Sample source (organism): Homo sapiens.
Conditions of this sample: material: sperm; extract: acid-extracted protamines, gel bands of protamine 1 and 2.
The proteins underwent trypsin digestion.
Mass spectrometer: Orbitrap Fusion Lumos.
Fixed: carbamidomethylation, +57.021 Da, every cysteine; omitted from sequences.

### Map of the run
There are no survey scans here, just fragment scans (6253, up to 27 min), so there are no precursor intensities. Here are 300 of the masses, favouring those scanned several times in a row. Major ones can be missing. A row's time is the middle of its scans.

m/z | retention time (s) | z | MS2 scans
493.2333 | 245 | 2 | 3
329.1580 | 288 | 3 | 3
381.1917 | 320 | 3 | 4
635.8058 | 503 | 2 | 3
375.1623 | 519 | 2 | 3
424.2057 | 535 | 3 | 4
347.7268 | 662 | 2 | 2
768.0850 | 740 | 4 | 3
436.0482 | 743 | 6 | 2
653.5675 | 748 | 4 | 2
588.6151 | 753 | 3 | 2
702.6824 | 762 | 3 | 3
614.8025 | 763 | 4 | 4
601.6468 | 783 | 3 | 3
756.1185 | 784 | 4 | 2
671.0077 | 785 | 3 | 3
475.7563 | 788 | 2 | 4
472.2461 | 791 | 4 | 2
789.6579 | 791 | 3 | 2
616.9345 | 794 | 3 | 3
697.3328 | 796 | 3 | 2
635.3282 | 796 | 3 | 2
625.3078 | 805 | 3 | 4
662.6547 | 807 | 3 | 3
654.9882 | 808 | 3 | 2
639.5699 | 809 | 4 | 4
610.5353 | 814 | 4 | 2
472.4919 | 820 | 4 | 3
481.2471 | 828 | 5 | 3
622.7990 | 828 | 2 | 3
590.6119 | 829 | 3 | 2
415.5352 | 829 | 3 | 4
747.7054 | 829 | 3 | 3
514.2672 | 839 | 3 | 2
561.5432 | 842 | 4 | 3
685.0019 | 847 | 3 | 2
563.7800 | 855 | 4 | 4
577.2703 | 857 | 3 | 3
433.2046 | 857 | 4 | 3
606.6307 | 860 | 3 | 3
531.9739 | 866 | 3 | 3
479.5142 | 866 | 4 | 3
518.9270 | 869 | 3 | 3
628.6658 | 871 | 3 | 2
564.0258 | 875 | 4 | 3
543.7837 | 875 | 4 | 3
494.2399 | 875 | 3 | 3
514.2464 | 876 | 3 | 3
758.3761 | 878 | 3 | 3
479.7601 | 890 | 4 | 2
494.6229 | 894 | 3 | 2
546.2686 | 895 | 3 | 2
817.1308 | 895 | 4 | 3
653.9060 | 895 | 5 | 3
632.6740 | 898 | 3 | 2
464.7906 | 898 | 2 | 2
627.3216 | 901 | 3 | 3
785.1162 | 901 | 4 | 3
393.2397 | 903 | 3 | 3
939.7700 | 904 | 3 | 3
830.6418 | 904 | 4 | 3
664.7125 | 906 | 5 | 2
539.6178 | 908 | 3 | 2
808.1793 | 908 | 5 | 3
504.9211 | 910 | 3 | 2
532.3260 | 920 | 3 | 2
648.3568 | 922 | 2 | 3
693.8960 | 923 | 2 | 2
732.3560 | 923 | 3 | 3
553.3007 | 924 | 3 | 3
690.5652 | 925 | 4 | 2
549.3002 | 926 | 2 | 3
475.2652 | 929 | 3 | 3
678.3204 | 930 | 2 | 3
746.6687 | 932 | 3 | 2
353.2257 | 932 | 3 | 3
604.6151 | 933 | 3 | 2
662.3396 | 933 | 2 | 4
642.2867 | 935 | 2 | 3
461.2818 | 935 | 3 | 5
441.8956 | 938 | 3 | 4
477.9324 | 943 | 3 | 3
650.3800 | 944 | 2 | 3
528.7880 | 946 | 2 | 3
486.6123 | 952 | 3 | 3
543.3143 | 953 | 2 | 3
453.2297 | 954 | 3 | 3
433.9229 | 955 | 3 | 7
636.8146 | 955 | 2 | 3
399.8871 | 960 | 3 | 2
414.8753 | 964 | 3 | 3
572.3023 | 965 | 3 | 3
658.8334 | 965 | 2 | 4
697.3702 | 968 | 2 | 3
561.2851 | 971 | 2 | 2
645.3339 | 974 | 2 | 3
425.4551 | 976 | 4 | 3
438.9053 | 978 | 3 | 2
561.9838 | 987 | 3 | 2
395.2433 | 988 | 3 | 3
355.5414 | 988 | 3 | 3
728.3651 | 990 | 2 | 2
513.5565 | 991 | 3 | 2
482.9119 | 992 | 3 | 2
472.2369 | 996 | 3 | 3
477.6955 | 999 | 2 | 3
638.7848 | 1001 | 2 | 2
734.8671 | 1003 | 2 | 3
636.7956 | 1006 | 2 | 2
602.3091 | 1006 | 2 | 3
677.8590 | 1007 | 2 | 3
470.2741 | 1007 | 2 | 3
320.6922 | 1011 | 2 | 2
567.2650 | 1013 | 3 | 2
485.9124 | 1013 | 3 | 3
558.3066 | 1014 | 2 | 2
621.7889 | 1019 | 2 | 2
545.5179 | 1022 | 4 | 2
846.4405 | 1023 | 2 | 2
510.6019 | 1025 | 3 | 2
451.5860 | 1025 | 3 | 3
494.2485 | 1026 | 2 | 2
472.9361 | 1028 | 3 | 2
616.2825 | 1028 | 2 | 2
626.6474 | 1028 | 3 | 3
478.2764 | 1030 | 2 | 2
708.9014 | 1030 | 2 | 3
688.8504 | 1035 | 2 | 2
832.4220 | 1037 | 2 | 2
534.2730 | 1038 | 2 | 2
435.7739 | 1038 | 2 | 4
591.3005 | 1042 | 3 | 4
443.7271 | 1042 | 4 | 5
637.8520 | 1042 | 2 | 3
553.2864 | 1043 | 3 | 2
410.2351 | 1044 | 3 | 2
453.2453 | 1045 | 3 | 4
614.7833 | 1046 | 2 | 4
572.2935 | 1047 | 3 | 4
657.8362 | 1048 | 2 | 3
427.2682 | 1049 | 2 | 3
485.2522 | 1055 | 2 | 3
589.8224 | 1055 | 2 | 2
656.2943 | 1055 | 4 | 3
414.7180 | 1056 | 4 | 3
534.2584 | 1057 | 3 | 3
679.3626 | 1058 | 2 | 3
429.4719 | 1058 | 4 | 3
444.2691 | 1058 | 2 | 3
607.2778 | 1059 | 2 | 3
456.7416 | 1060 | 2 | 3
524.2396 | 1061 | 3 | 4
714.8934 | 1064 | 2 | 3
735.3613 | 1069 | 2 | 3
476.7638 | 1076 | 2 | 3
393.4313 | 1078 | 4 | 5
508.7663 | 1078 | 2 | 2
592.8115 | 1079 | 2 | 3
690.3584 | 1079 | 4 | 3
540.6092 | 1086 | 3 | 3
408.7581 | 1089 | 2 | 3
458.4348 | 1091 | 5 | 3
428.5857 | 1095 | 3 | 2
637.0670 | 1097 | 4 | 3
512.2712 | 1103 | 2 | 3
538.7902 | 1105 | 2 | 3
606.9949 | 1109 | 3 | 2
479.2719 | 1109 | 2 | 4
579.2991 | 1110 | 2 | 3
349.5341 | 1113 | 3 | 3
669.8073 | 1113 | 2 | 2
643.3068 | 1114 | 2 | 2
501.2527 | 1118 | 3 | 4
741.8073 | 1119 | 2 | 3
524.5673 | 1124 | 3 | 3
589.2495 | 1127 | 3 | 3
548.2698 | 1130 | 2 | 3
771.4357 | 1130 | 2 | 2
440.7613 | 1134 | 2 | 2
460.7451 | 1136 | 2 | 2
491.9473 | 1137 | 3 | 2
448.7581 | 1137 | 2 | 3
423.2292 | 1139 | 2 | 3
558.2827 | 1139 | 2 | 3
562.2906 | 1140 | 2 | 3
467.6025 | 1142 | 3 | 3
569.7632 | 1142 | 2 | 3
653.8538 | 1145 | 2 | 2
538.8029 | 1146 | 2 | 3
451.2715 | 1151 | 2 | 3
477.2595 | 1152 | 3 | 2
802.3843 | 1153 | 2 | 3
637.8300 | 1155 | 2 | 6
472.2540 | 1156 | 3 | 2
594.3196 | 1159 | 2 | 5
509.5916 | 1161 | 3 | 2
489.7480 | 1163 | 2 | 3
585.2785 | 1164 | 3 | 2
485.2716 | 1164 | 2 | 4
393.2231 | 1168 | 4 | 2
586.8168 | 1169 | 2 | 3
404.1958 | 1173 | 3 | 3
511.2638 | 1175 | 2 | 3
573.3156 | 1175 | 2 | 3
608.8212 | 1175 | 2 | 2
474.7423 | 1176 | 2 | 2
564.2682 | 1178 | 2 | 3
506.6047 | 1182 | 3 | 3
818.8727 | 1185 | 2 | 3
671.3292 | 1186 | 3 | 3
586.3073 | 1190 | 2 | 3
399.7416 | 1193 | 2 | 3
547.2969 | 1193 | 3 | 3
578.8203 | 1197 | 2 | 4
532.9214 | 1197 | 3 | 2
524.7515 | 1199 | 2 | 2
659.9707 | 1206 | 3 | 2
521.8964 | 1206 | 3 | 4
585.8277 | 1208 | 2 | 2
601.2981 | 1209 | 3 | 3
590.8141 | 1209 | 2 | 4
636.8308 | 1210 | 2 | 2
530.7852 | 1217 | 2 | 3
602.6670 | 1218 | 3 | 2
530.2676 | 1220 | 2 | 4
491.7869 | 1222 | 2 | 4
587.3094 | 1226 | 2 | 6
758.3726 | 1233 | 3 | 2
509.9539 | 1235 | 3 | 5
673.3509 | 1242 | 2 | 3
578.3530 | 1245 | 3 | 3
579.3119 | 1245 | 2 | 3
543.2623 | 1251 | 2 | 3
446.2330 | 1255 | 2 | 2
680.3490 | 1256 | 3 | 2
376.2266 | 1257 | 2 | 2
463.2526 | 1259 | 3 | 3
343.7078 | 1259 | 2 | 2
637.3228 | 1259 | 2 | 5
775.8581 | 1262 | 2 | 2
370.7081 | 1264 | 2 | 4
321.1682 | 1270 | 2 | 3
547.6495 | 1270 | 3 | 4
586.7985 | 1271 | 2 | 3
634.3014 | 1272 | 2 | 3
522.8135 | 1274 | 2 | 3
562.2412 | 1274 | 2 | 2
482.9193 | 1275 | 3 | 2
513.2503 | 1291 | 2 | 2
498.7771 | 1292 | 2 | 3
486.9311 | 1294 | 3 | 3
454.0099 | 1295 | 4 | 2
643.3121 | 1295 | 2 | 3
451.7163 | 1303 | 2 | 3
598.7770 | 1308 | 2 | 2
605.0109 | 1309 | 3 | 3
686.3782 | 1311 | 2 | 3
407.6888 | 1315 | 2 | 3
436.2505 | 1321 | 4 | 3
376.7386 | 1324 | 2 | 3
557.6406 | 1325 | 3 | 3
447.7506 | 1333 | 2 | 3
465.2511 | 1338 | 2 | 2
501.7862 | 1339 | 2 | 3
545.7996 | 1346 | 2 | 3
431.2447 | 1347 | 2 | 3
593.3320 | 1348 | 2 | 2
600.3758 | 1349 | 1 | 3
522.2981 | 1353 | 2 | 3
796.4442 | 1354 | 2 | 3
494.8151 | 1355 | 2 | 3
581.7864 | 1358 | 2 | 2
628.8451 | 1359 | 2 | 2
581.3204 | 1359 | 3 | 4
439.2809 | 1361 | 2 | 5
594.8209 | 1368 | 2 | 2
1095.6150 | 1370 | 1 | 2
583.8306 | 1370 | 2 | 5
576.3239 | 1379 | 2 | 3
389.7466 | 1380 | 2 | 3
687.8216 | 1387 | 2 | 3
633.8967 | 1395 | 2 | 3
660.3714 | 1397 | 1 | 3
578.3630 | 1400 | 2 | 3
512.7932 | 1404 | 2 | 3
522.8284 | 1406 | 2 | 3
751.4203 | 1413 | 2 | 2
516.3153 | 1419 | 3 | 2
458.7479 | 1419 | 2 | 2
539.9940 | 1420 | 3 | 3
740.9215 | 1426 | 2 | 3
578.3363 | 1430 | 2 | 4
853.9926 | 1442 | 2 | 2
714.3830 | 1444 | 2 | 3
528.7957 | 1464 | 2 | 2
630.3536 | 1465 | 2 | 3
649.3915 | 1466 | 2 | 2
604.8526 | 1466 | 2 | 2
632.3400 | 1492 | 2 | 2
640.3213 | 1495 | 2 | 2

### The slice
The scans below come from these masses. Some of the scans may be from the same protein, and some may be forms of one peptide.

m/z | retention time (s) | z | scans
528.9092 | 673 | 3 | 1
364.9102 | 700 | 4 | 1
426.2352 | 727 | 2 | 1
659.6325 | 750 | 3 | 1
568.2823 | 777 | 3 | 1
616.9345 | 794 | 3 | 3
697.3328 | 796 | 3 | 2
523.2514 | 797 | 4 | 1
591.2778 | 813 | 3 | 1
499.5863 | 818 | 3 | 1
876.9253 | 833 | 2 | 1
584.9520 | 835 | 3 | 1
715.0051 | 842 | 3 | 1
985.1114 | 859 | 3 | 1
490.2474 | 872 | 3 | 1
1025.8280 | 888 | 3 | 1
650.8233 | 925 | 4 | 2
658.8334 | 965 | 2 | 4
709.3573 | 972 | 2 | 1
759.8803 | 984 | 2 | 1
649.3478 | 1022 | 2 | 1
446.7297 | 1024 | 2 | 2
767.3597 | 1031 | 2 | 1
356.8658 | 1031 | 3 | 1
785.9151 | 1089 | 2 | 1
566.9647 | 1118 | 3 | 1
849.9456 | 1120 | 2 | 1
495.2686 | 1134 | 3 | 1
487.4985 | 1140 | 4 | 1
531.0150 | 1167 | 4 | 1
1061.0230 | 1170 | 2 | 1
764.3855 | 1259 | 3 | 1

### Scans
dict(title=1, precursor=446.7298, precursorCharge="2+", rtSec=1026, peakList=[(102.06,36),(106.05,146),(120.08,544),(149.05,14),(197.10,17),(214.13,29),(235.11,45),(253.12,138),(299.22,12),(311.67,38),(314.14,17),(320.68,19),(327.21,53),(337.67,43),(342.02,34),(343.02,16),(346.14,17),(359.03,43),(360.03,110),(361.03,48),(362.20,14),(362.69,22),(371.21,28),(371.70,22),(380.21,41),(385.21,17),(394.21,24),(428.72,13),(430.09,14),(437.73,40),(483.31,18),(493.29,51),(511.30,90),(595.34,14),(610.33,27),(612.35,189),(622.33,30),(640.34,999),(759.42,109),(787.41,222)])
Peptide: GRLPSEFS
Probability: 0.98
Interpreted peaks: 640.34 (b6), 120.08 (Imm-F), 787.41 (b7), 612.35 (a6), 106.05 (y1), 253.12 (y2), 759.42 (a7), 511.30 (b5), 327.21 (b3), 493.29 (b5-18), 235.11 (y2-18), 437.73 (parent-18^2), 311.67 (b6-18^2), 102.06 (Imm-E), 622.33 (b6-18), 214.13 (b2), 394.21 (b7^2), 320.68 (b6^2), 483.31 (a5), 314.14 (PSE internal), 197.10 (b2-17), 385.21 (b7-18^2), 299.22 (a3)

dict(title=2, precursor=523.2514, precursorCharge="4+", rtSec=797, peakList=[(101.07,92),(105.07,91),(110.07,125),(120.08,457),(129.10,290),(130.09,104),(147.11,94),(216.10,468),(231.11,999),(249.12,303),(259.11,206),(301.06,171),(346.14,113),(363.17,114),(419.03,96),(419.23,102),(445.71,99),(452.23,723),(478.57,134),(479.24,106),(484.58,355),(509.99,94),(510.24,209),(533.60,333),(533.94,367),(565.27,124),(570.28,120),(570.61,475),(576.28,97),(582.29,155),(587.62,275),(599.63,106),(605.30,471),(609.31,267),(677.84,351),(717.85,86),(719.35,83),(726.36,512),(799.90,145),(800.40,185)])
Peptide: EFSQFPHGQKGQHYSGQK
Probability: 0.99
Interpreted peaks: 452.23 (y12^3), 726.36 (y13^2), 605.30 (y16^3), 216.10 (SQ internal), 120.08 (Imm-F), 533.94 (y14^3+i), 484.58 (y13^3), 677.84 (y12^2), 533.60 (y14^3), 249.12 (a2), 129.10 (y1-18), 609.31 (y11^2), 259.11 (b2-18), 800.40 (y14^2+i), 582.29 (y5), 799.90 (y14^2), 110.07 (Imm-H), 363.17 (FSQ internal), 346.14 (b3-18), 130.09 (y1-17), 419.23 (y4), 576.28 (y15^3), 147.11 (y1), 101.07 (Imm-Q), 717.85 (y13-17^2), 719.35 (y6)

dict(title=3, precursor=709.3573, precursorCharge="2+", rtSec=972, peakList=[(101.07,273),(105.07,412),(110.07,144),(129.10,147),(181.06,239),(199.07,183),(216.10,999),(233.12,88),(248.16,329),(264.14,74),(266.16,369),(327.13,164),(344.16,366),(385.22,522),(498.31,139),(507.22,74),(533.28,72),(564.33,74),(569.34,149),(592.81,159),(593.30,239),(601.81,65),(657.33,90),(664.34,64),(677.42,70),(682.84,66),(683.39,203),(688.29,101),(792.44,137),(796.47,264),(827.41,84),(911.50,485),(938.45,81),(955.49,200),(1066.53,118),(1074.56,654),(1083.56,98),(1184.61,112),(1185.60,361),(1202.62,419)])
Peptide: SQQYDLNALHKT
Probability: 0.99
Interpreted peaks: 216.10 (b2), 1074.56 (y9), 385.22 (y3), 911.50 (y8), 1202.62 (y10), 266.16 (HK internal), 344.16 (b3), 1185.60 (y10-17), 248.16 (y2), 101.07 (Imm-Q), 796.47 (y7), 593.30 (y10-17^2), 683.39 (y6), 199.07 (b2-17), 327.13 (b3-17), 592.81 (y10-18^2), 569.34 (y5), 110.07 (Imm-H), 498.31 (y4), 1184.61 (y10-18), 657.33 (y11-17^2), 507.22 (b4), 601.81 (y10^2)

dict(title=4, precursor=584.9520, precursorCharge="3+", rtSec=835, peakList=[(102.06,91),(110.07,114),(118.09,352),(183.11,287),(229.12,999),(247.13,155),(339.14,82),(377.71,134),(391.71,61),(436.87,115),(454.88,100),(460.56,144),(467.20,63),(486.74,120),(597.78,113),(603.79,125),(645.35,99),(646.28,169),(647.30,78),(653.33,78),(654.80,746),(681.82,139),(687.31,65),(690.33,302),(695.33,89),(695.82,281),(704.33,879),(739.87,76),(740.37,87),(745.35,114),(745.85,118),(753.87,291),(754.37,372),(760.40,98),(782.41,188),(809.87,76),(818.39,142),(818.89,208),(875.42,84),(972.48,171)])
Peptide: NSHQNKGHYQNVVEV
Probability: 0.99
Interpreted peaks: 229.12 (y2-18), 704.33 (b12^2), 654.80 (b11^2), 754.37 (b13^2+i), 118.09 (y1), 753.87 (b13^2), 695.82 (b12-17^2), 818.89 (b14^2+i), 646.28 (b11-17^2), 247.13 (y2), 818.39 (b14^2), 745.85 (b13-17^2+i), 745.35 (b13-17^2), 110.07 (Imm-H), 597.78 (b10^2), 102.06 (Imm-E), 695.33 (b12-18^2), 339.14 (b3), 809.87 (b14-17^2), 467.20 (b4)

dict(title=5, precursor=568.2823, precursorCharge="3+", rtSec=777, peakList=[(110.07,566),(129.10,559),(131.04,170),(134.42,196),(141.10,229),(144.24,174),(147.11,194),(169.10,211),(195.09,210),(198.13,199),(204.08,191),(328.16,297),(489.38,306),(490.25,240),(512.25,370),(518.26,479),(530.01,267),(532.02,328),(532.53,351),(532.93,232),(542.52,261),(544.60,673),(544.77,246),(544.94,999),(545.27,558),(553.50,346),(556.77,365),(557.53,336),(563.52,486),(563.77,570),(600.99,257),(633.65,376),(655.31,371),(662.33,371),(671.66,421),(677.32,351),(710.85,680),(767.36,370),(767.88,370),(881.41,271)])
Peptide: APNPKQEPWHGENAK
Probability: 0.90
Interpreted peaks: 710.85 (y12^2), 544.60 (y14^3), 110.07 (Imm-H), 129.10 (y1-18), 518.26 (y5), 655.31 (y6), 662.33 (y11^2), 767.88 (y13^2), 512.25 (y13^3), 677.32 (b12-18^2), 328.16 (y6^2), 141.10 (a2), 169.10 (b2), 147.11 (y1)

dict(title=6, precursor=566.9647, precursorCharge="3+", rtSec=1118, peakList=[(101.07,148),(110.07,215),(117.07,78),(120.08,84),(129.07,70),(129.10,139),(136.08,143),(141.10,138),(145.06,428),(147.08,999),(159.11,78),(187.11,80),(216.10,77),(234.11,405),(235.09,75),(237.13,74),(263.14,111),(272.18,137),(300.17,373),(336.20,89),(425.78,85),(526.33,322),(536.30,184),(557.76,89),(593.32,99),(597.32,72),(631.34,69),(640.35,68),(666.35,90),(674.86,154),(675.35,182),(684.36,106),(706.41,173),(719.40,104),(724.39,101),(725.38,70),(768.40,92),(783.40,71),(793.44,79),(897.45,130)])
Peptide: LWVHGLSKEQTSVSGA
Probability: 0.99
Interpreted peaks: 147.08 (y2), 145.06 (SG internal), 234.11 (y3), 300.17 (b2), 110.07 (Imm-H), 536.30 (b4), 675.35 (b12-17^2), 706.41 (b6), 674.86 (b12-18^2), 101.07 (Imm-Q), 272.18 (a2), 724.39 (b13-18^2), 593.32 (b5), 768.40 (b14-17^2), 187.11 (SV internal), 793.44 (b7), 117.07 (SG-28 internal), 159.11 (SV-28 internal), 216.10 (y3-18), 237.13 (VH internal), 129.07 (y2-18), 631.34 (b11-18^2), 640.35 (b11^2)

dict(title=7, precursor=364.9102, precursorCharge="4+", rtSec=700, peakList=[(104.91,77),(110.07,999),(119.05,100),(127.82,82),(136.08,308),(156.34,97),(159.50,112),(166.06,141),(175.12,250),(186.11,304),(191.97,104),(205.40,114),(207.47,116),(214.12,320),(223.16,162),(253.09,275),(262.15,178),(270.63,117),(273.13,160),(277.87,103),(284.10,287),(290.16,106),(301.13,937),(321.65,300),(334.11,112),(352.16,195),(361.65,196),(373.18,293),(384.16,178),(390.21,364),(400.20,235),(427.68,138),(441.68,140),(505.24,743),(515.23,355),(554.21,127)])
Peptide: YHVDANDHDQSR
Probability: 0.99
Interpreted peaks: 110.07 (Imm-H), 301.13 (b2), 505.24 (y4), 390.21 (y3), 515.23 (b4), 136.08 (Imm-Y), 321.65 (y5^2), 373.18 (y3-17), 253.09 (DH internal), 175.12 (y1), 400.20 (b3), 352.16 (HVD internal), 262.15 (y2), 273.13 (a2), 427.68 (y7-17^2)

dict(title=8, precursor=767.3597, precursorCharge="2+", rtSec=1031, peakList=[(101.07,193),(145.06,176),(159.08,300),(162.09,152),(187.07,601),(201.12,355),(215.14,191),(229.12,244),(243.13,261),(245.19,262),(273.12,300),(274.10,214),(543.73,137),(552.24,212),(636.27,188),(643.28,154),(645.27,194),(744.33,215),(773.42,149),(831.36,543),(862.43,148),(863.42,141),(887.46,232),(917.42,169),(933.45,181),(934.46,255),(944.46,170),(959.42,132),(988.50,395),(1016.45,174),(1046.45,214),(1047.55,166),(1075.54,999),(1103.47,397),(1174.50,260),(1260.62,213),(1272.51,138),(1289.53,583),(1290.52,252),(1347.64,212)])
Peptide: GESGQSTNREQDLL
Probability: 0.99
Interpreted peaks: 1075.54 (y9), 187.07 (b2), 1289.53 (b12), 988.50 (y8), 201.12 (DL-28 internal), 159.08 (a2), 273.12 (SGQ internal), 245.19 (y2), 1174.50 (b11), 229.12 (DL internal), 887.46 (y7), 274.10 (b3), 1046.45 (b10), 1260.62 (y11), 1347.64 (y12), 645.27 (b12^2), 101.07 (Imm-Q), 636.27 (b12-18^2), 145.06 (SG internal), 917.42 (b9), 773.42 (y6), 1272.51 (b12-17)

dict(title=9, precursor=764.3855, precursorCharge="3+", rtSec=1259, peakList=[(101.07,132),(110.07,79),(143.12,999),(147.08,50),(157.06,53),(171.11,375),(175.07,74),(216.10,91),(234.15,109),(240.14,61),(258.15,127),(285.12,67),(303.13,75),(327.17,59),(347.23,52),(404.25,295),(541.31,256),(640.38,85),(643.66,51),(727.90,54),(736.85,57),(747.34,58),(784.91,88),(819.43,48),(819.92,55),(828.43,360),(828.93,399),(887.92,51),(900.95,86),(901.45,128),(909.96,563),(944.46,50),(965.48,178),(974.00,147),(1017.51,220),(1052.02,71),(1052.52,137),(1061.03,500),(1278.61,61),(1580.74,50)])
Peptide: GISSQYSNTEERLWVHGLSK
Probability: 0.99
Interpreted peaks: 143.12 (a2), 909.96 (y15^2), 1061.03 (y18^2), 828.93 (y14^2+i), 171.11 (b2), 828.43 (y14^2), 404.25 (y4), 541.31 (y5), 1017.51 (y17^2), 965.48 (y16-17^2), 974.00 (y16^2), 1052.52 (y18-17^2), 101.07 (Imm-Q), 901.45 (y15-17^2), 258.15 (b3), 234.15 (y2), 216.10 (SQ internal), 784.91 (y13^2), 900.95 (y15-18^2), 640.38 (y6), 110.07 (Imm-H), 303.13 (SSQ internal), 175.07 (SS internal), 1052.02 (y18-18^2), 285.12 (SSQ-18 internal), 240.14 (b3-18), 327.17 (b4-18), 819.92 (y14-17^2), 727.90 (y12^2), 157.06 (SS-18 internal), 347.23 (y3), 147.08 (SS-28 internal), 944.46 (b16^2), 819.43 (y14-18^2)

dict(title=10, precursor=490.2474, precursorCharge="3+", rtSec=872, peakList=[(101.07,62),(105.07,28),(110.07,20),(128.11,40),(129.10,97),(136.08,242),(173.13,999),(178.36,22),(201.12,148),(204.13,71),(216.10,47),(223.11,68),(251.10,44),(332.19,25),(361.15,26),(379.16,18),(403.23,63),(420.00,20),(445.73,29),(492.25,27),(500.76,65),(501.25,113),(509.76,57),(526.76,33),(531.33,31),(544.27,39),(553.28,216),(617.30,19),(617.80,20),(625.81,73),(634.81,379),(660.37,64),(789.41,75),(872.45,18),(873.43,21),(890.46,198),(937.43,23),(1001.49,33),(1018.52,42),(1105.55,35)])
Peptide: SIYSQTEEKAQGK
Probability: 0.99
Interpreted peaks: 173.13 (a2), 634.81 (y11^2), 136.08 (Imm-Y), 553.28 (y10^2), 890.46 (y8), 201.12 (b2), 501.25 (y9-17^2), 129.10 (y1-18), 789.41 (y7), 625.81 (y11-18^2), 204.13 (y2), 223.11 (YS-28 internal), 500.76 (y9-18^2), 660.37 (y6), 403.23 (y4), 101.07 (Imm-Q), 509.76 (y9^2), 216.10 (SQ internal), 251.10 (YS internal), 1018.52 (y9), 544.27 (y10-18^2), 1105.55 (y10), 1001.49 (y9-17), 445.73 (y8^2), 492.25 (IYSQ internal), 361.15 (YSQ-18 internal), 332.19 (y3), 873.43 (y8-17), 872.45 (y8-18), 379.16 (YSQ internal)

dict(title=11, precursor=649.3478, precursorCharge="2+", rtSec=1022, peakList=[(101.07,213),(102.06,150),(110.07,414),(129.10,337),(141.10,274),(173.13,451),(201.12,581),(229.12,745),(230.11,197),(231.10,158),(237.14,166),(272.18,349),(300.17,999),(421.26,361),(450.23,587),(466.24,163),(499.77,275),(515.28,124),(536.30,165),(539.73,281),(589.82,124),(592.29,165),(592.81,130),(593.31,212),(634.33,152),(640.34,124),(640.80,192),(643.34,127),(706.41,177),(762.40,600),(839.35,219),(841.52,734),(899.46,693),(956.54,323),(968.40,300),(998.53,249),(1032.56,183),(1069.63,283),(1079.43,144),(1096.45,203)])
Compared with scan 6, this peptide measures about 401.19 Da lighter. Shared peaks include scan 6's b2, b4, b5 and b6.
Peptide: LWVHGLSKEQT
Probability: 0.99
Interpreted peaks: 300.17 (b2), 899.46 (y8), 762.40 (y7), 450.23 (y8^2), 201.12 (LS internal), 173.13 (LS-28 internal), 110.07 (Imm-H), 272.18 (a2), 499.77 (y9^2), 998.53 (y9), 101.07 (Imm-Q), 593.31 (b5), 230.11 (y2-18), 1032.56 (b9-18), 706.41 (b6), 237.14 (VH internal), 536.30 (b4), 592.29 (y5), 231.10 (y2-17), 102.06 (y1-18), 592.81 (y10^2), 589.82 (b10^2), 640.34 (parent-18^2)

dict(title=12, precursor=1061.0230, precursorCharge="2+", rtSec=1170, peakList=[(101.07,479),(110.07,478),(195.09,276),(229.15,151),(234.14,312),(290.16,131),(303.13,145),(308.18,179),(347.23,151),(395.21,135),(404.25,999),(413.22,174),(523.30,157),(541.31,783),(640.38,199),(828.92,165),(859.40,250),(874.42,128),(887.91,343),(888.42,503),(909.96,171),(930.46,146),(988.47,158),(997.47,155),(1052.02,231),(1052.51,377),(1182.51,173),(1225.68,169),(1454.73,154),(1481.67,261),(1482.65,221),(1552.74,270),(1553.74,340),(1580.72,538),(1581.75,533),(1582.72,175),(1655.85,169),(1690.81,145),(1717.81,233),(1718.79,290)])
Compared with scan 9, this peptide measures about 170.10 Da lighter. Shared peaks include that scan's y2, y3, y4, y5, y6 and y15^2. Shifted by that mass, divided by the ion's charge: that scan's b16^2 to 859.40 (b14^2 here).
Peptide: SSQYSNTEERLWVHGLSK
Probability: 0.90
Interpreted peaks: 404.25 (y4), 541.31 (y5), 1580.72 (b13), 888.42 (b15^2+i), 101.07 (Imm-Q), 110.07 (Imm-H), 1052.51 (parent-17^2), 887.91 (b15^2), 1553.74 (a13+i), 234.14 (y2), 195.09 (HG internal), 1552.74 (a13), 1481.67 (b12), 859.40 (b14^2), 1717.81 (b14), 1052.02 (parent-18^2), 640.38 (y6), 1182.51 (b10), 909.96 (y15^2), 1655.85 (y14), 523.30 (y5-18), 347.23 (y3), 303.13 (b3), 395.21 (HGLS internal)

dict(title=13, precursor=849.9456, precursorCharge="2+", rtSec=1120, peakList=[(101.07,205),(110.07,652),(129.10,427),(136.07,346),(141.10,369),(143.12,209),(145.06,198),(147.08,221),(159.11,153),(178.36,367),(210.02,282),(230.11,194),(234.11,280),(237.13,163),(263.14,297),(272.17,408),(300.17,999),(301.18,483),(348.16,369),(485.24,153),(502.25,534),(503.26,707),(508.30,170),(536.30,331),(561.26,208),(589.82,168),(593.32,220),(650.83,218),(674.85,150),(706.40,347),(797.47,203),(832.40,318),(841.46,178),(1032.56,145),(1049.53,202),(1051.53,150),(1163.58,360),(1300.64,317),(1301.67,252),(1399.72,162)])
The same neutral mass as scan 6, at another charge and at about the same time. Shared peaks include that scan's b2, b4, b5, b6, y2 and y3.
Peptide: LWVHGLSKEQTSVSGA
Probability: 0.99
Interpreted peaks: 300.17 (b2), 110.07 (Imm-H), 272.17 (a2), 1163.58 (y12), 706.40 (b6), 536.30 (b4), 1300.64 (y13), 234.11 (y3), 147.08 (y2), 593.32 (b5), 650.83 (y13^2), 101.07 (Imm-Q), 145.06 (SG internal), 230.11 (QT internal), 508.30 (a4), 589.82 (b10^2), 237.13 (VH internal), 1399.72 (y14), 674.85 (b12-18^2), 1032.56 (b9-18)

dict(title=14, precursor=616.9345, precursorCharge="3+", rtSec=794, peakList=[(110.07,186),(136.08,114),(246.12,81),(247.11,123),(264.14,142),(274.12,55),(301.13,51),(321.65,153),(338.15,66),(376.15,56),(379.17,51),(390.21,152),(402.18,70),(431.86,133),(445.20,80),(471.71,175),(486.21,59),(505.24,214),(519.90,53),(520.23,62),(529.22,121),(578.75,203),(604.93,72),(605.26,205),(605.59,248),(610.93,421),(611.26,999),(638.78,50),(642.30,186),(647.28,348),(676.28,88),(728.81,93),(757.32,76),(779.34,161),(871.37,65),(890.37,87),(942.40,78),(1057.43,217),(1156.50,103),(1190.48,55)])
Against scan 7, this peptide measures about 392.17 Da heavier. Recurring here: that scan's y3, y4 and y5^2.
Peptide: QYTYHVDANDHDQSR
Probability: 0.99
Interpreted peaks: 611.26 (parent-17^3), 610.93 (parent-18^3), 647.28 (y11^2), 1057.43 (y9), 505.24 (y4), 578.75 (y10^2), 642.30 (y5), 110.07 (Imm-H), 471.71 (y8^2), 779.34 (y13^2), 321.65 (y5^2), 390.21 (y3), 264.14 (a2), 529.22 (y9^2), 136.08 (Imm-Y), 1156.50 (y10), 728.81 (y12^2), 676.28 (b5-17), 890.37 (b7-17), 445.20 (b7-18^2), 942.40 (y8), 757.32 (y6), 402.18 (TYH internal), 338.15 (b5-18^2), 871.37 (y7), 520.23 (y13^3+i), 486.21 (y12^3), 376.15 (b3-17), 1190.48 (b10-17), 274.12 (b2-18), 519.90 (y13^3), 379.17 (y6^2), 301.13 (YH internal), 638.78 (y11-17^2)

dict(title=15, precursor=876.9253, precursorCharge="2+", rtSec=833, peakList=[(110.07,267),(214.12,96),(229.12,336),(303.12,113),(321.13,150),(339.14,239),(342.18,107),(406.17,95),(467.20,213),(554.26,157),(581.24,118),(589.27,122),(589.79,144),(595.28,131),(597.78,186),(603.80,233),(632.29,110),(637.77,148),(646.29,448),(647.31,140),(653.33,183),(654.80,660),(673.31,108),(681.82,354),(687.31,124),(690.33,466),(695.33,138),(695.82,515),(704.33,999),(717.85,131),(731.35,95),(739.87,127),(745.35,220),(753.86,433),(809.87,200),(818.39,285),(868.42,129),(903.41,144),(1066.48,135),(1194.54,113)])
Same neutral mass as scan 4, in a different charge state and at about the same time. Recurring here: scan 4's b3, b4, b10^2, b11^2, b12^2, b13^2 and b14^2.
Peptide: NSHQNKGHYQNVVEV
Probability: 0.99
Interpreted peaks: 704.33 (b12^2), 654.80 (b11^2), 695.82 (b12-17^2), 646.29 (b11-17^2), 753.86 (b13^2), 229.12 (y2-18), 818.39 (b14^2), 110.07 (Imm-H), 339.14 (b3), 745.35 (b13-17^2), 467.20 (b4), 809.87 (b14-17^2), 597.78 (b10^2), 321.13 (b3-18), 903.41 (b8), 695.33 (b12-18^2), 1066.48 (b9), 868.42 (parent-17^2), 589.27 (b10-17^2), 581.24 (b5), 1194.54 (b10), 342.18 (QNV internal), 214.12 (NV internal), 406.17 (YQN internal)

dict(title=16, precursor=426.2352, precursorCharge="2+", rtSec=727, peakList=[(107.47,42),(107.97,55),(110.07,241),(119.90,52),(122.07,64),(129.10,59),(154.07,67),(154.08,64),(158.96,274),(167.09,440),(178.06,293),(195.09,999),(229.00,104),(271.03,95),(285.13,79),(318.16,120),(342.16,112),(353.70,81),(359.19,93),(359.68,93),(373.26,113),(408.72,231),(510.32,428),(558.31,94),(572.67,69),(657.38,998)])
Peptide: GHFHRVV
Probability: 0.95
Interpreted peaks: 195.09 (b2), 657.38 (y5), 167.09 (a2), 510.32 (y4), 110.07 (Imm-H), 318.16 (b5^2), 373.26 (y3), 342.16 (b3), 359.19 (b6-17^2), 285.13 (HF internal)

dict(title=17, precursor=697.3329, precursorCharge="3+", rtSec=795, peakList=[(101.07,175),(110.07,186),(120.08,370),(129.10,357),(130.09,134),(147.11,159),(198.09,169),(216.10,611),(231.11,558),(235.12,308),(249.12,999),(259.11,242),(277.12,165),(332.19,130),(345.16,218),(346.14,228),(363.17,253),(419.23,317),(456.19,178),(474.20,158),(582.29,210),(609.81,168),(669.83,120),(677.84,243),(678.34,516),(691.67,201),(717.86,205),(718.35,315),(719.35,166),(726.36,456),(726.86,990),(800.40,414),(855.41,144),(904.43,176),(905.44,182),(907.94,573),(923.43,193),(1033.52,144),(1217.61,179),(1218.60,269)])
The same neutral mass as scan 2, at another charge and at about the same time. Shared peaks include scan 2's y1, y4, y5, y6, y12^2 and y13^2.
Peptide: EFSQFPHGQKGQHYSGQK
Probability: 0.99
Interpreted peaks: 249.12 (a2), 216.10 (SQ internal), 726.36 (y13^2), 120.08 (Imm-F), 129.10 (y1-18), 419.23 (y4), 235.12 (PH internal), 363.17 (FSQ internal), 677.84 (y12^2), 259.11 (b2-18), 346.14 (b3-18), 345.16 (FSQ-18 internal), 582.29 (y5), 110.07 (Imm-H), 905.44 (y8+i), 1217.61 (y11), 904.43 (y8), 101.07 (Imm-Q), 198.09 (SQ-18 internal), 719.35 (y6), 277.12 (b2), 147.11 (y1), 474.20 (b4-18), 855.41 (y15-17^2), 130.09 (y1-17), 332.19 (y3)

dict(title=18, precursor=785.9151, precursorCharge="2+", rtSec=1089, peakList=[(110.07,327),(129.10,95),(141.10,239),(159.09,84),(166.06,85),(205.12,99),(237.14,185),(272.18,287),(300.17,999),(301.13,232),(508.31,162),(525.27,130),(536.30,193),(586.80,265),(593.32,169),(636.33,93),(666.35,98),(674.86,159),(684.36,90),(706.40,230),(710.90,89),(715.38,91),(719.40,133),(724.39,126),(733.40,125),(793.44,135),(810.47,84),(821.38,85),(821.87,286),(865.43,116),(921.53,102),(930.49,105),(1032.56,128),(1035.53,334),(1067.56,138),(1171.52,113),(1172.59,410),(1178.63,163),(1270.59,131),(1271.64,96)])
Compared with scan 6, this peptide measures about 128.06 Da lighter. Shared peaks include scan 6's b2, b4, b5, b6 and b7.
Peptide: LWVHGLSKEQTSVS
Probability: 0.99
Interpreted peaks: 300.17 (b2), 1172.59 (y11), 1035.53 (y10), 110.07 (Imm-H), 272.18 (a2), 586.80 (y11^2), 706.40 (b6), 536.30 (b4), 237.14 (VH internal), 593.32 (b5), 1178.63 (b10), 508.31 (a4), 674.86 (b12-18^2), 793.44 (b7), 1032.56 (b9-18), 724.39 (b13-18^2), 733.40 (b13^2), 865.43 (y8), 921.53 (b8), 205.12 (y2), 636.33 (y12^2), 159.09 (Imm-W)

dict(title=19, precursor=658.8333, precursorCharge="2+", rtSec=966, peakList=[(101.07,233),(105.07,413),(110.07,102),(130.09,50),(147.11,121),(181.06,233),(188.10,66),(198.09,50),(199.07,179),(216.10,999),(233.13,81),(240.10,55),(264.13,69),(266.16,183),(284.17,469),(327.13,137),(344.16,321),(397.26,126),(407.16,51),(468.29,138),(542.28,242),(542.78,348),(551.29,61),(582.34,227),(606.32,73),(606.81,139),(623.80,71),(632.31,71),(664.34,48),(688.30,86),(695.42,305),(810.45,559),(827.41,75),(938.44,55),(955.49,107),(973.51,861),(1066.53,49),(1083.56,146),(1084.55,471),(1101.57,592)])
Against scan 3, the neutral mass is about 101.05 Da lighter. Shared peaks include that scan's b2 and b3. Shifted by that mass: scan 3's y2 to 147.11 (y1 here), y3 to 284.17 (y2 here), y4 to 397.26 (y3 here), y5 to 468.29 (y4 here), y6 to 582.34 (y5 here).
Peptide: SQQYDLNALHK
Probability: 0.99
Interpreted peaks: 216.10 (b2), 973.51 (y8), 1101.57 (y9), 810.45 (y7), 1084.55 (y9-17), 284.17 (y2), 542.78 (y9-17^2), 344.16 (b3), 695.42 (y6), 542.28 (y9-18^2), 101.07 (Imm-Q), 582.34 (y5), 266.16 (y2-18), 199.07 (b2-17), 1083.56 (y9-18), 606.81 (y10-17^2), 468.29 (y4), 327.13 (b3-17), 397.26 (y3), 147.11 (y1), 110.07 (Imm-H), 606.32 (y10-18^2), 188.10 (a2), 551.29 (y9^2), 407.16 (QYD internal), 198.09 (b2-18), 130.09 (y1-17)

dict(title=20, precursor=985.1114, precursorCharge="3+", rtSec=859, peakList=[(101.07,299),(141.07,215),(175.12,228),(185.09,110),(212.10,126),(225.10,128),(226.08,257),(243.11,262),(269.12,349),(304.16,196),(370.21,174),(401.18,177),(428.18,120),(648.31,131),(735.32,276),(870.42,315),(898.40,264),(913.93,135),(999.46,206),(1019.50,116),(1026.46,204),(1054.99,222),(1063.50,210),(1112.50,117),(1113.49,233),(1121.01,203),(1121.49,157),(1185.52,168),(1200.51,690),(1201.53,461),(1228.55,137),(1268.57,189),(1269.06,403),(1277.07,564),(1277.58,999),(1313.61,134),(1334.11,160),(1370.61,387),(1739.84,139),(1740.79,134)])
Peptide: GTQNPSQDQGNSPSGKGISSQYSNTEER
Probability: 0.99
Interpreted peaks: 1277.58 (y24^2+i), 1200.51 (y10), 1277.07 (y24^2), 1201.53 (b24-18^2), 1370.61 (y12), 269.12 (b3-18), 870.42 (y16^2), 101.07 (Imm-Q), 735.32 (y6), 898.40 (y7), 243.11 (QN internal), 1113.49 (y9), 175.12 (y1), 1054.99 (y20-17^2), 141.07 (b2-18), 1063.50 (y20^2), 999.46 (y19^2), 1026.46 (y8), 1121.01 (y21^2), 304.16 (y2), 1268.57 (y24-17^2), 401.18 (b4), 370.21 (PSGK internal), 1334.11 (y25^2), 1739.84 (y16), 1228.55 (y23^2), 913.93 (y17^2), 1313.61 (y11), 648.31 (y5), 212.10 (NP internal), 428.18 (PSQD internal), 1112.50 (y21-17^2), 185.09 (PS internal)

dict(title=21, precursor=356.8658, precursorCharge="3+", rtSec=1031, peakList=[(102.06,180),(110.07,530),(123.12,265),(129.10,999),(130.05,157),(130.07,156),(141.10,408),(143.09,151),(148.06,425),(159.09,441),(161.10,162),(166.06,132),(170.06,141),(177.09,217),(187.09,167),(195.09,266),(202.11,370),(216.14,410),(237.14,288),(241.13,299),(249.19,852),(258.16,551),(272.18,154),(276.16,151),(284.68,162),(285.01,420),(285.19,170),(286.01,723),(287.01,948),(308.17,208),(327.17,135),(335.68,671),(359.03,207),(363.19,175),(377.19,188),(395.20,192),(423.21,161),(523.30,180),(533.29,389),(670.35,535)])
Against scan 11, this peptide measures about 229.11 Da lighter. Moved by the same mass, divided by the ion's charge: scan 11's y5 to 363.19 (y3 here), y7 to 533.29 (y5 here), y8 to 670.35 (y6 here), y8^2 to 335.68 (y6^2 here).
Peptide: LWVHGLSKE
Probability: 0.99
Interpreted peaks: 335.68 (y6^2), 670.35 (y6), 110.07 (Imm-H), 159.09 (Imm-W), 148.06 (y1), 533.29 (y5), 308.17 (HGL internal), 395.20 (HGLS internal), 102.06 (Imm-E), 363.19 (y3), 423.21 (WVH internal), 130.05 (y1-18), 272.18 (a2), 276.16 (y2), 327.17 (y6-17^2)

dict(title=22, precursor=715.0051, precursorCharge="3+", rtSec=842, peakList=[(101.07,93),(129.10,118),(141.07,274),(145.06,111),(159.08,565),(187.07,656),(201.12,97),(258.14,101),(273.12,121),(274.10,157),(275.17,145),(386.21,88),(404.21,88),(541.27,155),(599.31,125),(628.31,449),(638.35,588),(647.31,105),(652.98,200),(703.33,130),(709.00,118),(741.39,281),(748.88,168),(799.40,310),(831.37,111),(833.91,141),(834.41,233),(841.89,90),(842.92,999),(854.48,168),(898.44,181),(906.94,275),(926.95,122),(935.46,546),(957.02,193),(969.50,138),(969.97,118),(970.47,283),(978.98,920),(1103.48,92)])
Relative to scan 8, this peptide measures about 609.29 Da heavier. Shared peaks include scan 8's b2 and b3. Shifted by that mass: scan 8's y2 to 854.48 (y7 here).
Peptide: GESGQSTNREQDLLSHEQK
Probability: 0.99
Interpreted peaks: 842.92 (y14^2), 978.98 (y17^2), 187.07 (b2), 159.08 (a2), 935.46 (y16^2), 628.31 (y5), 799.40 (y13^2), 741.39 (y6), 906.94 (y15^2), 834.41 (y14-18^2+i), 652.98 (y17^3), 898.44 (y15-17^2), 854.48 (y7), 748.88 (y12^2), 274.10 (b3), 541.27 (y4), 275.17 (y2), 833.91 (y14-18^2), 969.50 (y8), 926.95 (y16-17^2), 273.12 (SGQ internal), 709.00 (parent-18^3), 129.10 (y1-18), 969.97 (y17-18^2), 145.06 (SG internal), 258.14 (y2-17), 201.12 (LS internal), 101.07 (Imm-Q), 404.21 (y3), 386.21 (y3-18)

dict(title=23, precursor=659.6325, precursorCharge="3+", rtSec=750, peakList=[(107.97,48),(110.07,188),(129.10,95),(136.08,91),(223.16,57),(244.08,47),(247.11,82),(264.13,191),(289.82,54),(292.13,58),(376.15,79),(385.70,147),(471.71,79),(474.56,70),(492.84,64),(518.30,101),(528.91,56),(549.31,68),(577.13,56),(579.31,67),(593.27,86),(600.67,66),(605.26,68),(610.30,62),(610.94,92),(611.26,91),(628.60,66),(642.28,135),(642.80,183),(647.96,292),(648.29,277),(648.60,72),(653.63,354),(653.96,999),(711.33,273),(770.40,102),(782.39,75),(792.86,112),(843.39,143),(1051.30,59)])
Relative to scan 14, the neutral mass is about 128.09 Da heavier. Moved by the same mass, divided by the ion's charge: that scan's y3 to 518.30 (y4 here), y5 to 770.40 (y6 here), y5^2 to 385.70 (y6^2 here), y9^2 to 593.27 (y10^2 here), y10^2 to 642.80 (y11^2 here).
Peptide: QYTYHVDANDHDQSRK
Probability: 0.90
Interpreted peaks: 653.96 (parent-17^3), 653.63 (parent-18^3), 711.33 (y12^2), 264.13 (a2), 110.07 (Imm-H), 642.80 (y11^2), 385.70 (y6^2), 843.39 (y14^2), 792.86 (y13^2), 770.40 (y6), 518.30 (y4), 129.10 (y1-18), 136.08 (Imm-Y), 593.27 (y10^2), 376.15 (b3-17), 292.13 (b2), 528.91 (y13^3)

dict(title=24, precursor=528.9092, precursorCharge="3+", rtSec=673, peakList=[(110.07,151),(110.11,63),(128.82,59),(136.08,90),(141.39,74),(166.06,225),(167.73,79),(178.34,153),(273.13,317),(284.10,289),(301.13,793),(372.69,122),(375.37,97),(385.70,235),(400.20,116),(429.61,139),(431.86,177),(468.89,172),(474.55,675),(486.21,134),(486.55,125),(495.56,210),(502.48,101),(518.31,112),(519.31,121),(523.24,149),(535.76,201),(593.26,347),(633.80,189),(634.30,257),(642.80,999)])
Against scan 7, this peptide measures about 128.09 Da heavier. The peaks in common include that scan's b2 and b3. Shifted by that mass, divided by the ion's charge: that scan's y3 to 518.31 (y4 here), y5^2 to 385.70 (y6^2 here).
Peptide: YHVDANDHDQSRK
Probability: 0.90
Interpreted peaks: 642.80 (y11^2), 301.13 (b2), 474.55 (y12^3), 593.26 (y10^2), 273.13 (a2), 634.30 (y11-18^2+i), 385.70 (y6^2), 535.76 (y9^2), 633.80 (y11-18^2), 110.07 (Imm-H), 523.24 (parent-17^3), 400.20 (b3), 518.31 (y4), 136.08 (Imm-Y)

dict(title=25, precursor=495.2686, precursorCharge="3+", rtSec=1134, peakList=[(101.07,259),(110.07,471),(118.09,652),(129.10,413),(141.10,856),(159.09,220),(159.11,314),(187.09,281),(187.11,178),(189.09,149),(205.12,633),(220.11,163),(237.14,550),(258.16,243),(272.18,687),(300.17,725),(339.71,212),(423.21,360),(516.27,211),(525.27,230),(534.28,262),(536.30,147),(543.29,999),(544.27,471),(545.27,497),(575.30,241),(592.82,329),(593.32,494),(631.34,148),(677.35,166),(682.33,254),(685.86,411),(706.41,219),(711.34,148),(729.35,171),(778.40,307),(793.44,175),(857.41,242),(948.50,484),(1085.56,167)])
Relative to scan 18, the neutral mass is about 87.03 Da lighter. The peaks in common include that scan's b2, b4, b5, b6 and b7. Shifted by that mass, divided by the ion's charge: scan 18's y2 to 118.09 (y1 here), y8 to 778.40 (y7 here), y10 to 948.50 (y9 here), y11 to 1085.56 (y10 here), y11^2 to 543.29 (y10^2 here).
Peptide: LWVHGLSKEQTSV
Probability: 0.99
Interpreted peaks: 543.29 (y10^2), 300.17 (b2), 272.18 (a2), 118.09 (y1), 205.12 (y2), 237.14 (VH internal), 593.32 (b5), 948.50 (y9), 110.07 (Imm-H), 685.86 (y12^2), 423.21 (WVH internal), 592.82 (y11^2), 778.40 (y7), 534.28 (y10-18^2), 101.07 (Imm-Q), 159.09 (Imm-W), 706.41 (b6), 187.11 (y2-18), 793.44 (b7), 1085.56 (y10), 677.35 (y12-17^2), 189.09 (TS internal), 631.34 (b11-18^2), 536.30 (b4)

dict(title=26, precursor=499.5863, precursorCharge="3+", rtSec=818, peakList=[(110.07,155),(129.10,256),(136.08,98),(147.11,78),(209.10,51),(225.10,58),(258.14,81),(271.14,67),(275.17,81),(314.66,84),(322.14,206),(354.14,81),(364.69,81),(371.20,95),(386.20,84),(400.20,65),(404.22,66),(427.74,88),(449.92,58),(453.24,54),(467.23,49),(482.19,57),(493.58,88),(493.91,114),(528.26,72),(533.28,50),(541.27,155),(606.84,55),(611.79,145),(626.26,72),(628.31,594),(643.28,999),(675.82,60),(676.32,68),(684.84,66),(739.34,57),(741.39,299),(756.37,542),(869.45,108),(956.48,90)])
Against scan 22, this peptide measures about 646.26 Da lighter. Recurring here: that scan's y2, y3, y4, y5 and y6.
Peptide: NREQDLLSHEQK
Probability: 0.99
Interpreted peaks: 643.28 (b5), 628.31 (y5), 756.37 (b6), 741.39 (y6), 129.10 (y1-18), 322.14 (b5^2), 110.07 (Imm-H), 541.27 (y4), 611.79 (b10^2), 493.91 (parent-17^3), 869.45 (b7), 371.20 (y6^2), 956.48 (b8), 493.58 (parent-18^3), 427.74 (y7^2), 314.66 (y5^2), 386.20 (y3-18), 354.14 (SHE internal), 275.17 (y2), 258.14 (y2-17), 147.11 (y1), 528.26 (b4), 626.26 (b5-17), 676.32 (b11^2+i), 271.14 (y4^2), 404.22 (y3), 400.20 (b3), 675.82 (b11^2), 225.10 (SH internal), 739.34 (b6-17), 467.23 (LSHE internal)

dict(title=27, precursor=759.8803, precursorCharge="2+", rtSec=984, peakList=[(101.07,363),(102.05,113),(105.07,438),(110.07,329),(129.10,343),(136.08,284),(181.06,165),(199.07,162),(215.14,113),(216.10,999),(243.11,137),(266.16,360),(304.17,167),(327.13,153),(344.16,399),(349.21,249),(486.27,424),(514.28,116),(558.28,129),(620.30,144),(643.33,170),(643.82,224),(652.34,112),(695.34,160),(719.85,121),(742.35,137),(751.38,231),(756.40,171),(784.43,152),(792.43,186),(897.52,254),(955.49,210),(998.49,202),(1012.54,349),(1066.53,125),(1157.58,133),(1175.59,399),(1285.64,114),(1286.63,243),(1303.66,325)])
Relative to scan 3, the neutral mass is about 101.05 Da heavier. Recurring here: that scan's b2 and b3. Shifted by that mass: scan 3's y2 to 349.21 (y3 here), y3 to 486.27 (y4 here), y6 to 784.43 (y7 here), y7 to 897.52 (y8 here), y8 to 1012.54 (y9 here).
Peptide: SQQYDLNALHKTT
Probability: 0.99
Interpreted peaks: 216.10 (b2), 486.27 (y4), 344.16 (b3), 101.07 (Imm-Q), 266.16 (HK internal), 1012.54 (y9), 110.07 (Imm-H), 1303.66 (y11), 136.08 (Imm-Y), 897.52 (y8), 349.21 (y3), 1286.63 (y11-17), 643.82 (y11-17^2), 643.33 (y11-18^2), 199.07 (b2-17), 327.13 (b3-17), 784.43 (y7), 1285.64 (y11-18), 102.05 (y1-18), 652.34 (y11^2)

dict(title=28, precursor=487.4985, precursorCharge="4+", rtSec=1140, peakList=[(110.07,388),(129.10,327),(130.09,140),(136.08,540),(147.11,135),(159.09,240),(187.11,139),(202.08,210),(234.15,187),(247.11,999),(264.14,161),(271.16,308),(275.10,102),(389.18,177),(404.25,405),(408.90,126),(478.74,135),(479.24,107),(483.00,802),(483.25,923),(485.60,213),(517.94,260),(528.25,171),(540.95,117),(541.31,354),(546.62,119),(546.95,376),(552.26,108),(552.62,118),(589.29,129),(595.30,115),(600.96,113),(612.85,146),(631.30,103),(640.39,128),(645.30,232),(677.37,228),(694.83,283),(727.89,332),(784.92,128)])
Relative to scan 12, this peptide measures about 174.07 Da lighter. The peaks in common include that scan's y2, y4, y5 and y6.
Peptide: QYSNTEERLWVHGLSK
Probability: 0.99
Interpreted peaks: 483.25 (parent-17^4), 483.00 (parent-18^4), 136.08 (Imm-Y), 404.25 (y4), 110.07 (Imm-H), 541.31 (y5), 727.89 (y12^2), 129.10 (y1-18), 271.16 (y5^2), 694.83 (b11-18^2), 159.09 (Imm-W), 645.30 (b10-18^2), 677.37 (y11^2), 485.60 (y12^3), 202.08 (SN internal), 234.15 (y2), 264.14 (a2), 612.85 (y10^2), 130.09 (y1-17), 147.11 (y1), 784.92 (y13^2), 640.39 (y6), 408.90 (y10^3), 552.62 (y14^3), 600.96 (b15^3), 552.26 (b9-18^2), 275.10 (b2-17)

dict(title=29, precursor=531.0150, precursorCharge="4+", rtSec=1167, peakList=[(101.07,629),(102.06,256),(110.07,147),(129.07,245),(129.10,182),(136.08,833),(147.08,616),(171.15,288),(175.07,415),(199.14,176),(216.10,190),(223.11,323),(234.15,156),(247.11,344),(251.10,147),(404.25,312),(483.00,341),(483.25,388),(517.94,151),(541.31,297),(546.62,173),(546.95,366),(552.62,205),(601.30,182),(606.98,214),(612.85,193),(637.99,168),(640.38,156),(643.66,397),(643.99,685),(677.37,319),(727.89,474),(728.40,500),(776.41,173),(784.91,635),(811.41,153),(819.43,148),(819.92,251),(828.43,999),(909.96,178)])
Same neutral mass as scan 12, in a different charge state and at about the same time. The peaks in common include that scan's y2, y4, y5, y6 and y15^2.
Peptide: SSQYSNTEERLWVHGLSK
Probability: 0.99
Interpreted peaks: 828.43 (y14^2), 136.08 (Imm-Y), 784.91 (y13^2), 101.07 (Imm-Q), 147.08 (a2), 728.40 (y12^2+i), 727.89 (y12^2), 175.07 (b2), 223.11 (YS-28 internal), 677.37 (y11^2), 404.25 (y4), 541.31 (y5), 102.06 (Imm-E), 819.92 (y14-17^2), 606.98 (y15^3), 552.62 (y14^3), 612.85 (y10^2), 216.10 (SQ internal), 129.10 (y1-18), 909.96 (y15^2), 776.41 (y13-17^2), 234.15 (y2), 640.38 (y6), 819.43 (y14-18^2), 251.10 (YS internal), 110.07 (Imm-H)

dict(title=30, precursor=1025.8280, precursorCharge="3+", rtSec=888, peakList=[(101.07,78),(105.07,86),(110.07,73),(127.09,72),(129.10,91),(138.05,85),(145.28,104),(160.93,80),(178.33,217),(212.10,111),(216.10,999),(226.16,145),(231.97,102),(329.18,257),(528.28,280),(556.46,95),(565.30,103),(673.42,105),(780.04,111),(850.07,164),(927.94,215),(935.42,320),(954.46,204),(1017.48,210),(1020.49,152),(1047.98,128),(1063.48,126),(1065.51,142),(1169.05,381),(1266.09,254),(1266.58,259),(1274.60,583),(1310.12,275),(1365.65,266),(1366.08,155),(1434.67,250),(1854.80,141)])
Peptide: SQIQAPNPKQEPWHGENAKGESGQSTNR
Probability: 0.90
Interpreted peaks: 216.10 (b2), 1274.60 (y23^2), 1169.05 (y21^2), 935.42 (y9), 528.28 (b5), 1310.12 (y24^2), 1365.65 (y25-17^2), 329.18 (b3), 1266.09 (y23-17^2), 1434.67 (y14), 927.94 (y17^2), 226.16 (PK internal), 1047.98 (y19-17^2), 212.10 (PN internal), 101.07 (Imm-Q), 110.07 (Imm-H)

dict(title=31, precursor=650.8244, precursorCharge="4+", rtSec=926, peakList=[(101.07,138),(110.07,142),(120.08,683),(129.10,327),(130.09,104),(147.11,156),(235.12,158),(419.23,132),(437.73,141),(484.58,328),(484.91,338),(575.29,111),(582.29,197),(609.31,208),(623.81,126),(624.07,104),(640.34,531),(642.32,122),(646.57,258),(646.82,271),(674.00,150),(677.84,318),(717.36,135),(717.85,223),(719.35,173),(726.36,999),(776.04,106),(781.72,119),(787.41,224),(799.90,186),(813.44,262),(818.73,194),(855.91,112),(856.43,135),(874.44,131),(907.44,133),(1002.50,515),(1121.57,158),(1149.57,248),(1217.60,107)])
Against scan 17, the neutral mass is about 510.29 Da heavier. Recurring here: that scan's y1, y4, y5, y6, y11, y12^2 and y13^2. Moved by the same mass: that scan's b2 to 787.41 (b7 here).
Peptide: GRLPSEFSQFPHGQKGQHYSGQK
Probability: 0.99
Interpreted peaks: 726.36 (y13^2), 120.08 (Imm-F), 640.34 (b6), 1002.50 (b9), 484.91 (y13^3+i), 484.58 (y13^3), 129.10 (y1-18), 677.84 (y12^2), 646.82 (parent-17^4+i), 646.57 (parent-17^4), 1149.57 (b10), 787.41 (b7), 717.85 (y13-17^2), 609.31 (y11^2), 582.29 (y5), 818.73 (b22^3), 799.90 (y14^2), 719.35 (y6), 235.12 (PH internal), 147.11 (y1), 110.07 (Imm-H), 437.73 (b8^2), 101.07 (Imm-Q), 717.36 (y13-18^2), 856.43 (b8-18), 907.44 (y16^2), 419.23 (y4), 874.44 (b8), 623.81 (b11^2), 575.29 (b10^2), 1217.60 (y11), 776.04 (b21^3), 130.09 (y1-17)

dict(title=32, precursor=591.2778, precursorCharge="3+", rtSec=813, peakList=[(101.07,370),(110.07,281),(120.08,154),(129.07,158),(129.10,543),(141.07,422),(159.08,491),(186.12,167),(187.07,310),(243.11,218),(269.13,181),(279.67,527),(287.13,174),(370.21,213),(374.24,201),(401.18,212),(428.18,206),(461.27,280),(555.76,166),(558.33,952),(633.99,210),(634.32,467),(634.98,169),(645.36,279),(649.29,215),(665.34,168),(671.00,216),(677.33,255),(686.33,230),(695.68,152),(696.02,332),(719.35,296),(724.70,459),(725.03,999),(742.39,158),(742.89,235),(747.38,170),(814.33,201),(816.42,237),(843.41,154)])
Peptide: GTQNPSQDQGNSPSGKGI
Probability: 0.45
Next best: GTQNPSQDQGNSPSGKGL (prob. 0.45)
These differ only by I and L, which have the same mass.
Interpreted peaks (first sequence): 558.33 (y6), 279.67 (y6^2), 159.08 (b2), 141.07 (b2-18), 101.07 (Imm-Q), 461.27 (y5), 645.36 (y7), 677.33 (y14-18^2), 816.42 (y9), 686.33 (y14^2), 370.21 (PSGK internal), 401.18 (b4), 428.18 (PSQD internal), 374.24 (y4), 269.13 (b3-18), 287.13 (b3)

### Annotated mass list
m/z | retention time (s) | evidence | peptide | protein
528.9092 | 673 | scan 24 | YHVDANDHDQSRK | SEMG1
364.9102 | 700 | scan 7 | YHVDANDHDQSR | SEMG1
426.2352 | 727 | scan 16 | GHFHRVV | SEMG1
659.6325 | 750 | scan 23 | QYTYHVDANDHDQSRK | SEMG1
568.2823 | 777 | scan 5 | APNPKQEPWHGENAK | SEMG1
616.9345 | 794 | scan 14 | QYTYHVDANDHDQSR | SEMG1
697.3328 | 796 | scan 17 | EFSQFPHGQKGQHYSGQK | SEMG1
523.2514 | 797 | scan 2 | EFSQFPHGQKGQHYSGQK | SEMG1
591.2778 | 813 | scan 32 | GTQNPSQDQGNSPSGKGI (I or L uncertain) | SEMG1 (or a close relative)
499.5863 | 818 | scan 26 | NREQDLLSHEQK | SEMG1
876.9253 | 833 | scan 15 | NSHQNKGHYQNVVEV | SEMG1
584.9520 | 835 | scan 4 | NSHQNKGHYQNVVEV | SEMG1
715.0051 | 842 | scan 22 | GESGQSTNREQDLLSHEQK | SEMG1
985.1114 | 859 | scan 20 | GTQNPSQDQGNSPSGKGISSQYSNTEER | SEMG1
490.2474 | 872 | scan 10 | SIYSQTEEKAQGK | SEMG1
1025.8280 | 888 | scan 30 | SQIQAPNPKQEPWHGENAKGESGQSTNR | SEMG1
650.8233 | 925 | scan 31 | GRLPSEFSQFPHGQKGQHYSGQK | SEMG1
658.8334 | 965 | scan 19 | SQQYDLNALHK | SEMG1 (or a close relative)
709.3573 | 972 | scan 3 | SQQYDLNALHKT | SEMG1
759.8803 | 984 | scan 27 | SQQYDLNALHKTT | SEMG1
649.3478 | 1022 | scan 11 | LWVHGLSKEQT | SEMG1
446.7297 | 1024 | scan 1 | GRLPSEFS | SEMG1
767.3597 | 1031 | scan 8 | GESGQSTNREQDLL | SEMG1
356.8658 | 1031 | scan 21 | LWVHGLSKE | SEMG1 (or a close relative)
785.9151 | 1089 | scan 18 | LWVHGLSKEQTSVS | SEMG1
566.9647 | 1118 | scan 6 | LWVHGLSKEQTSVSGA | SEMG1
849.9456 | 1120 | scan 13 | LWVHGLSKEQTSVSGA | SEMG1
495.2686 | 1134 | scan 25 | LWVHGLSKEQTSV | SEMG1
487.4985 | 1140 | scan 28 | QYSNTEERLWVHGLSK | SEMG1
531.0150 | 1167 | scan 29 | SSQYSNTEERLWVHGLSK | SEMG1
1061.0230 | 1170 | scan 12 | SSQYSNTEERLWVHGLSK | SEMG1
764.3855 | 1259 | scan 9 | GISSQYSNTEERLWVHGLSK | SEMG1

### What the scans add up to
- Scans 1, 2, 3, 4, 5, 6, 7, 8, 9, 10, 11, 12, 13, 14, 15, 16, 17, 18, 19, 20, 21, 22, 23, 24, 25, 26, 27, 28, 29, 30, 31 and 32: 28 peptides of Semenogelin-1 (SEMG1, P04279). These scans cover residues 30-52, 66-94, 121-127, 138-181, 212-226, 313-325 and 386-423 of its 462 residues. 3 of the peptides could also come from a close relative.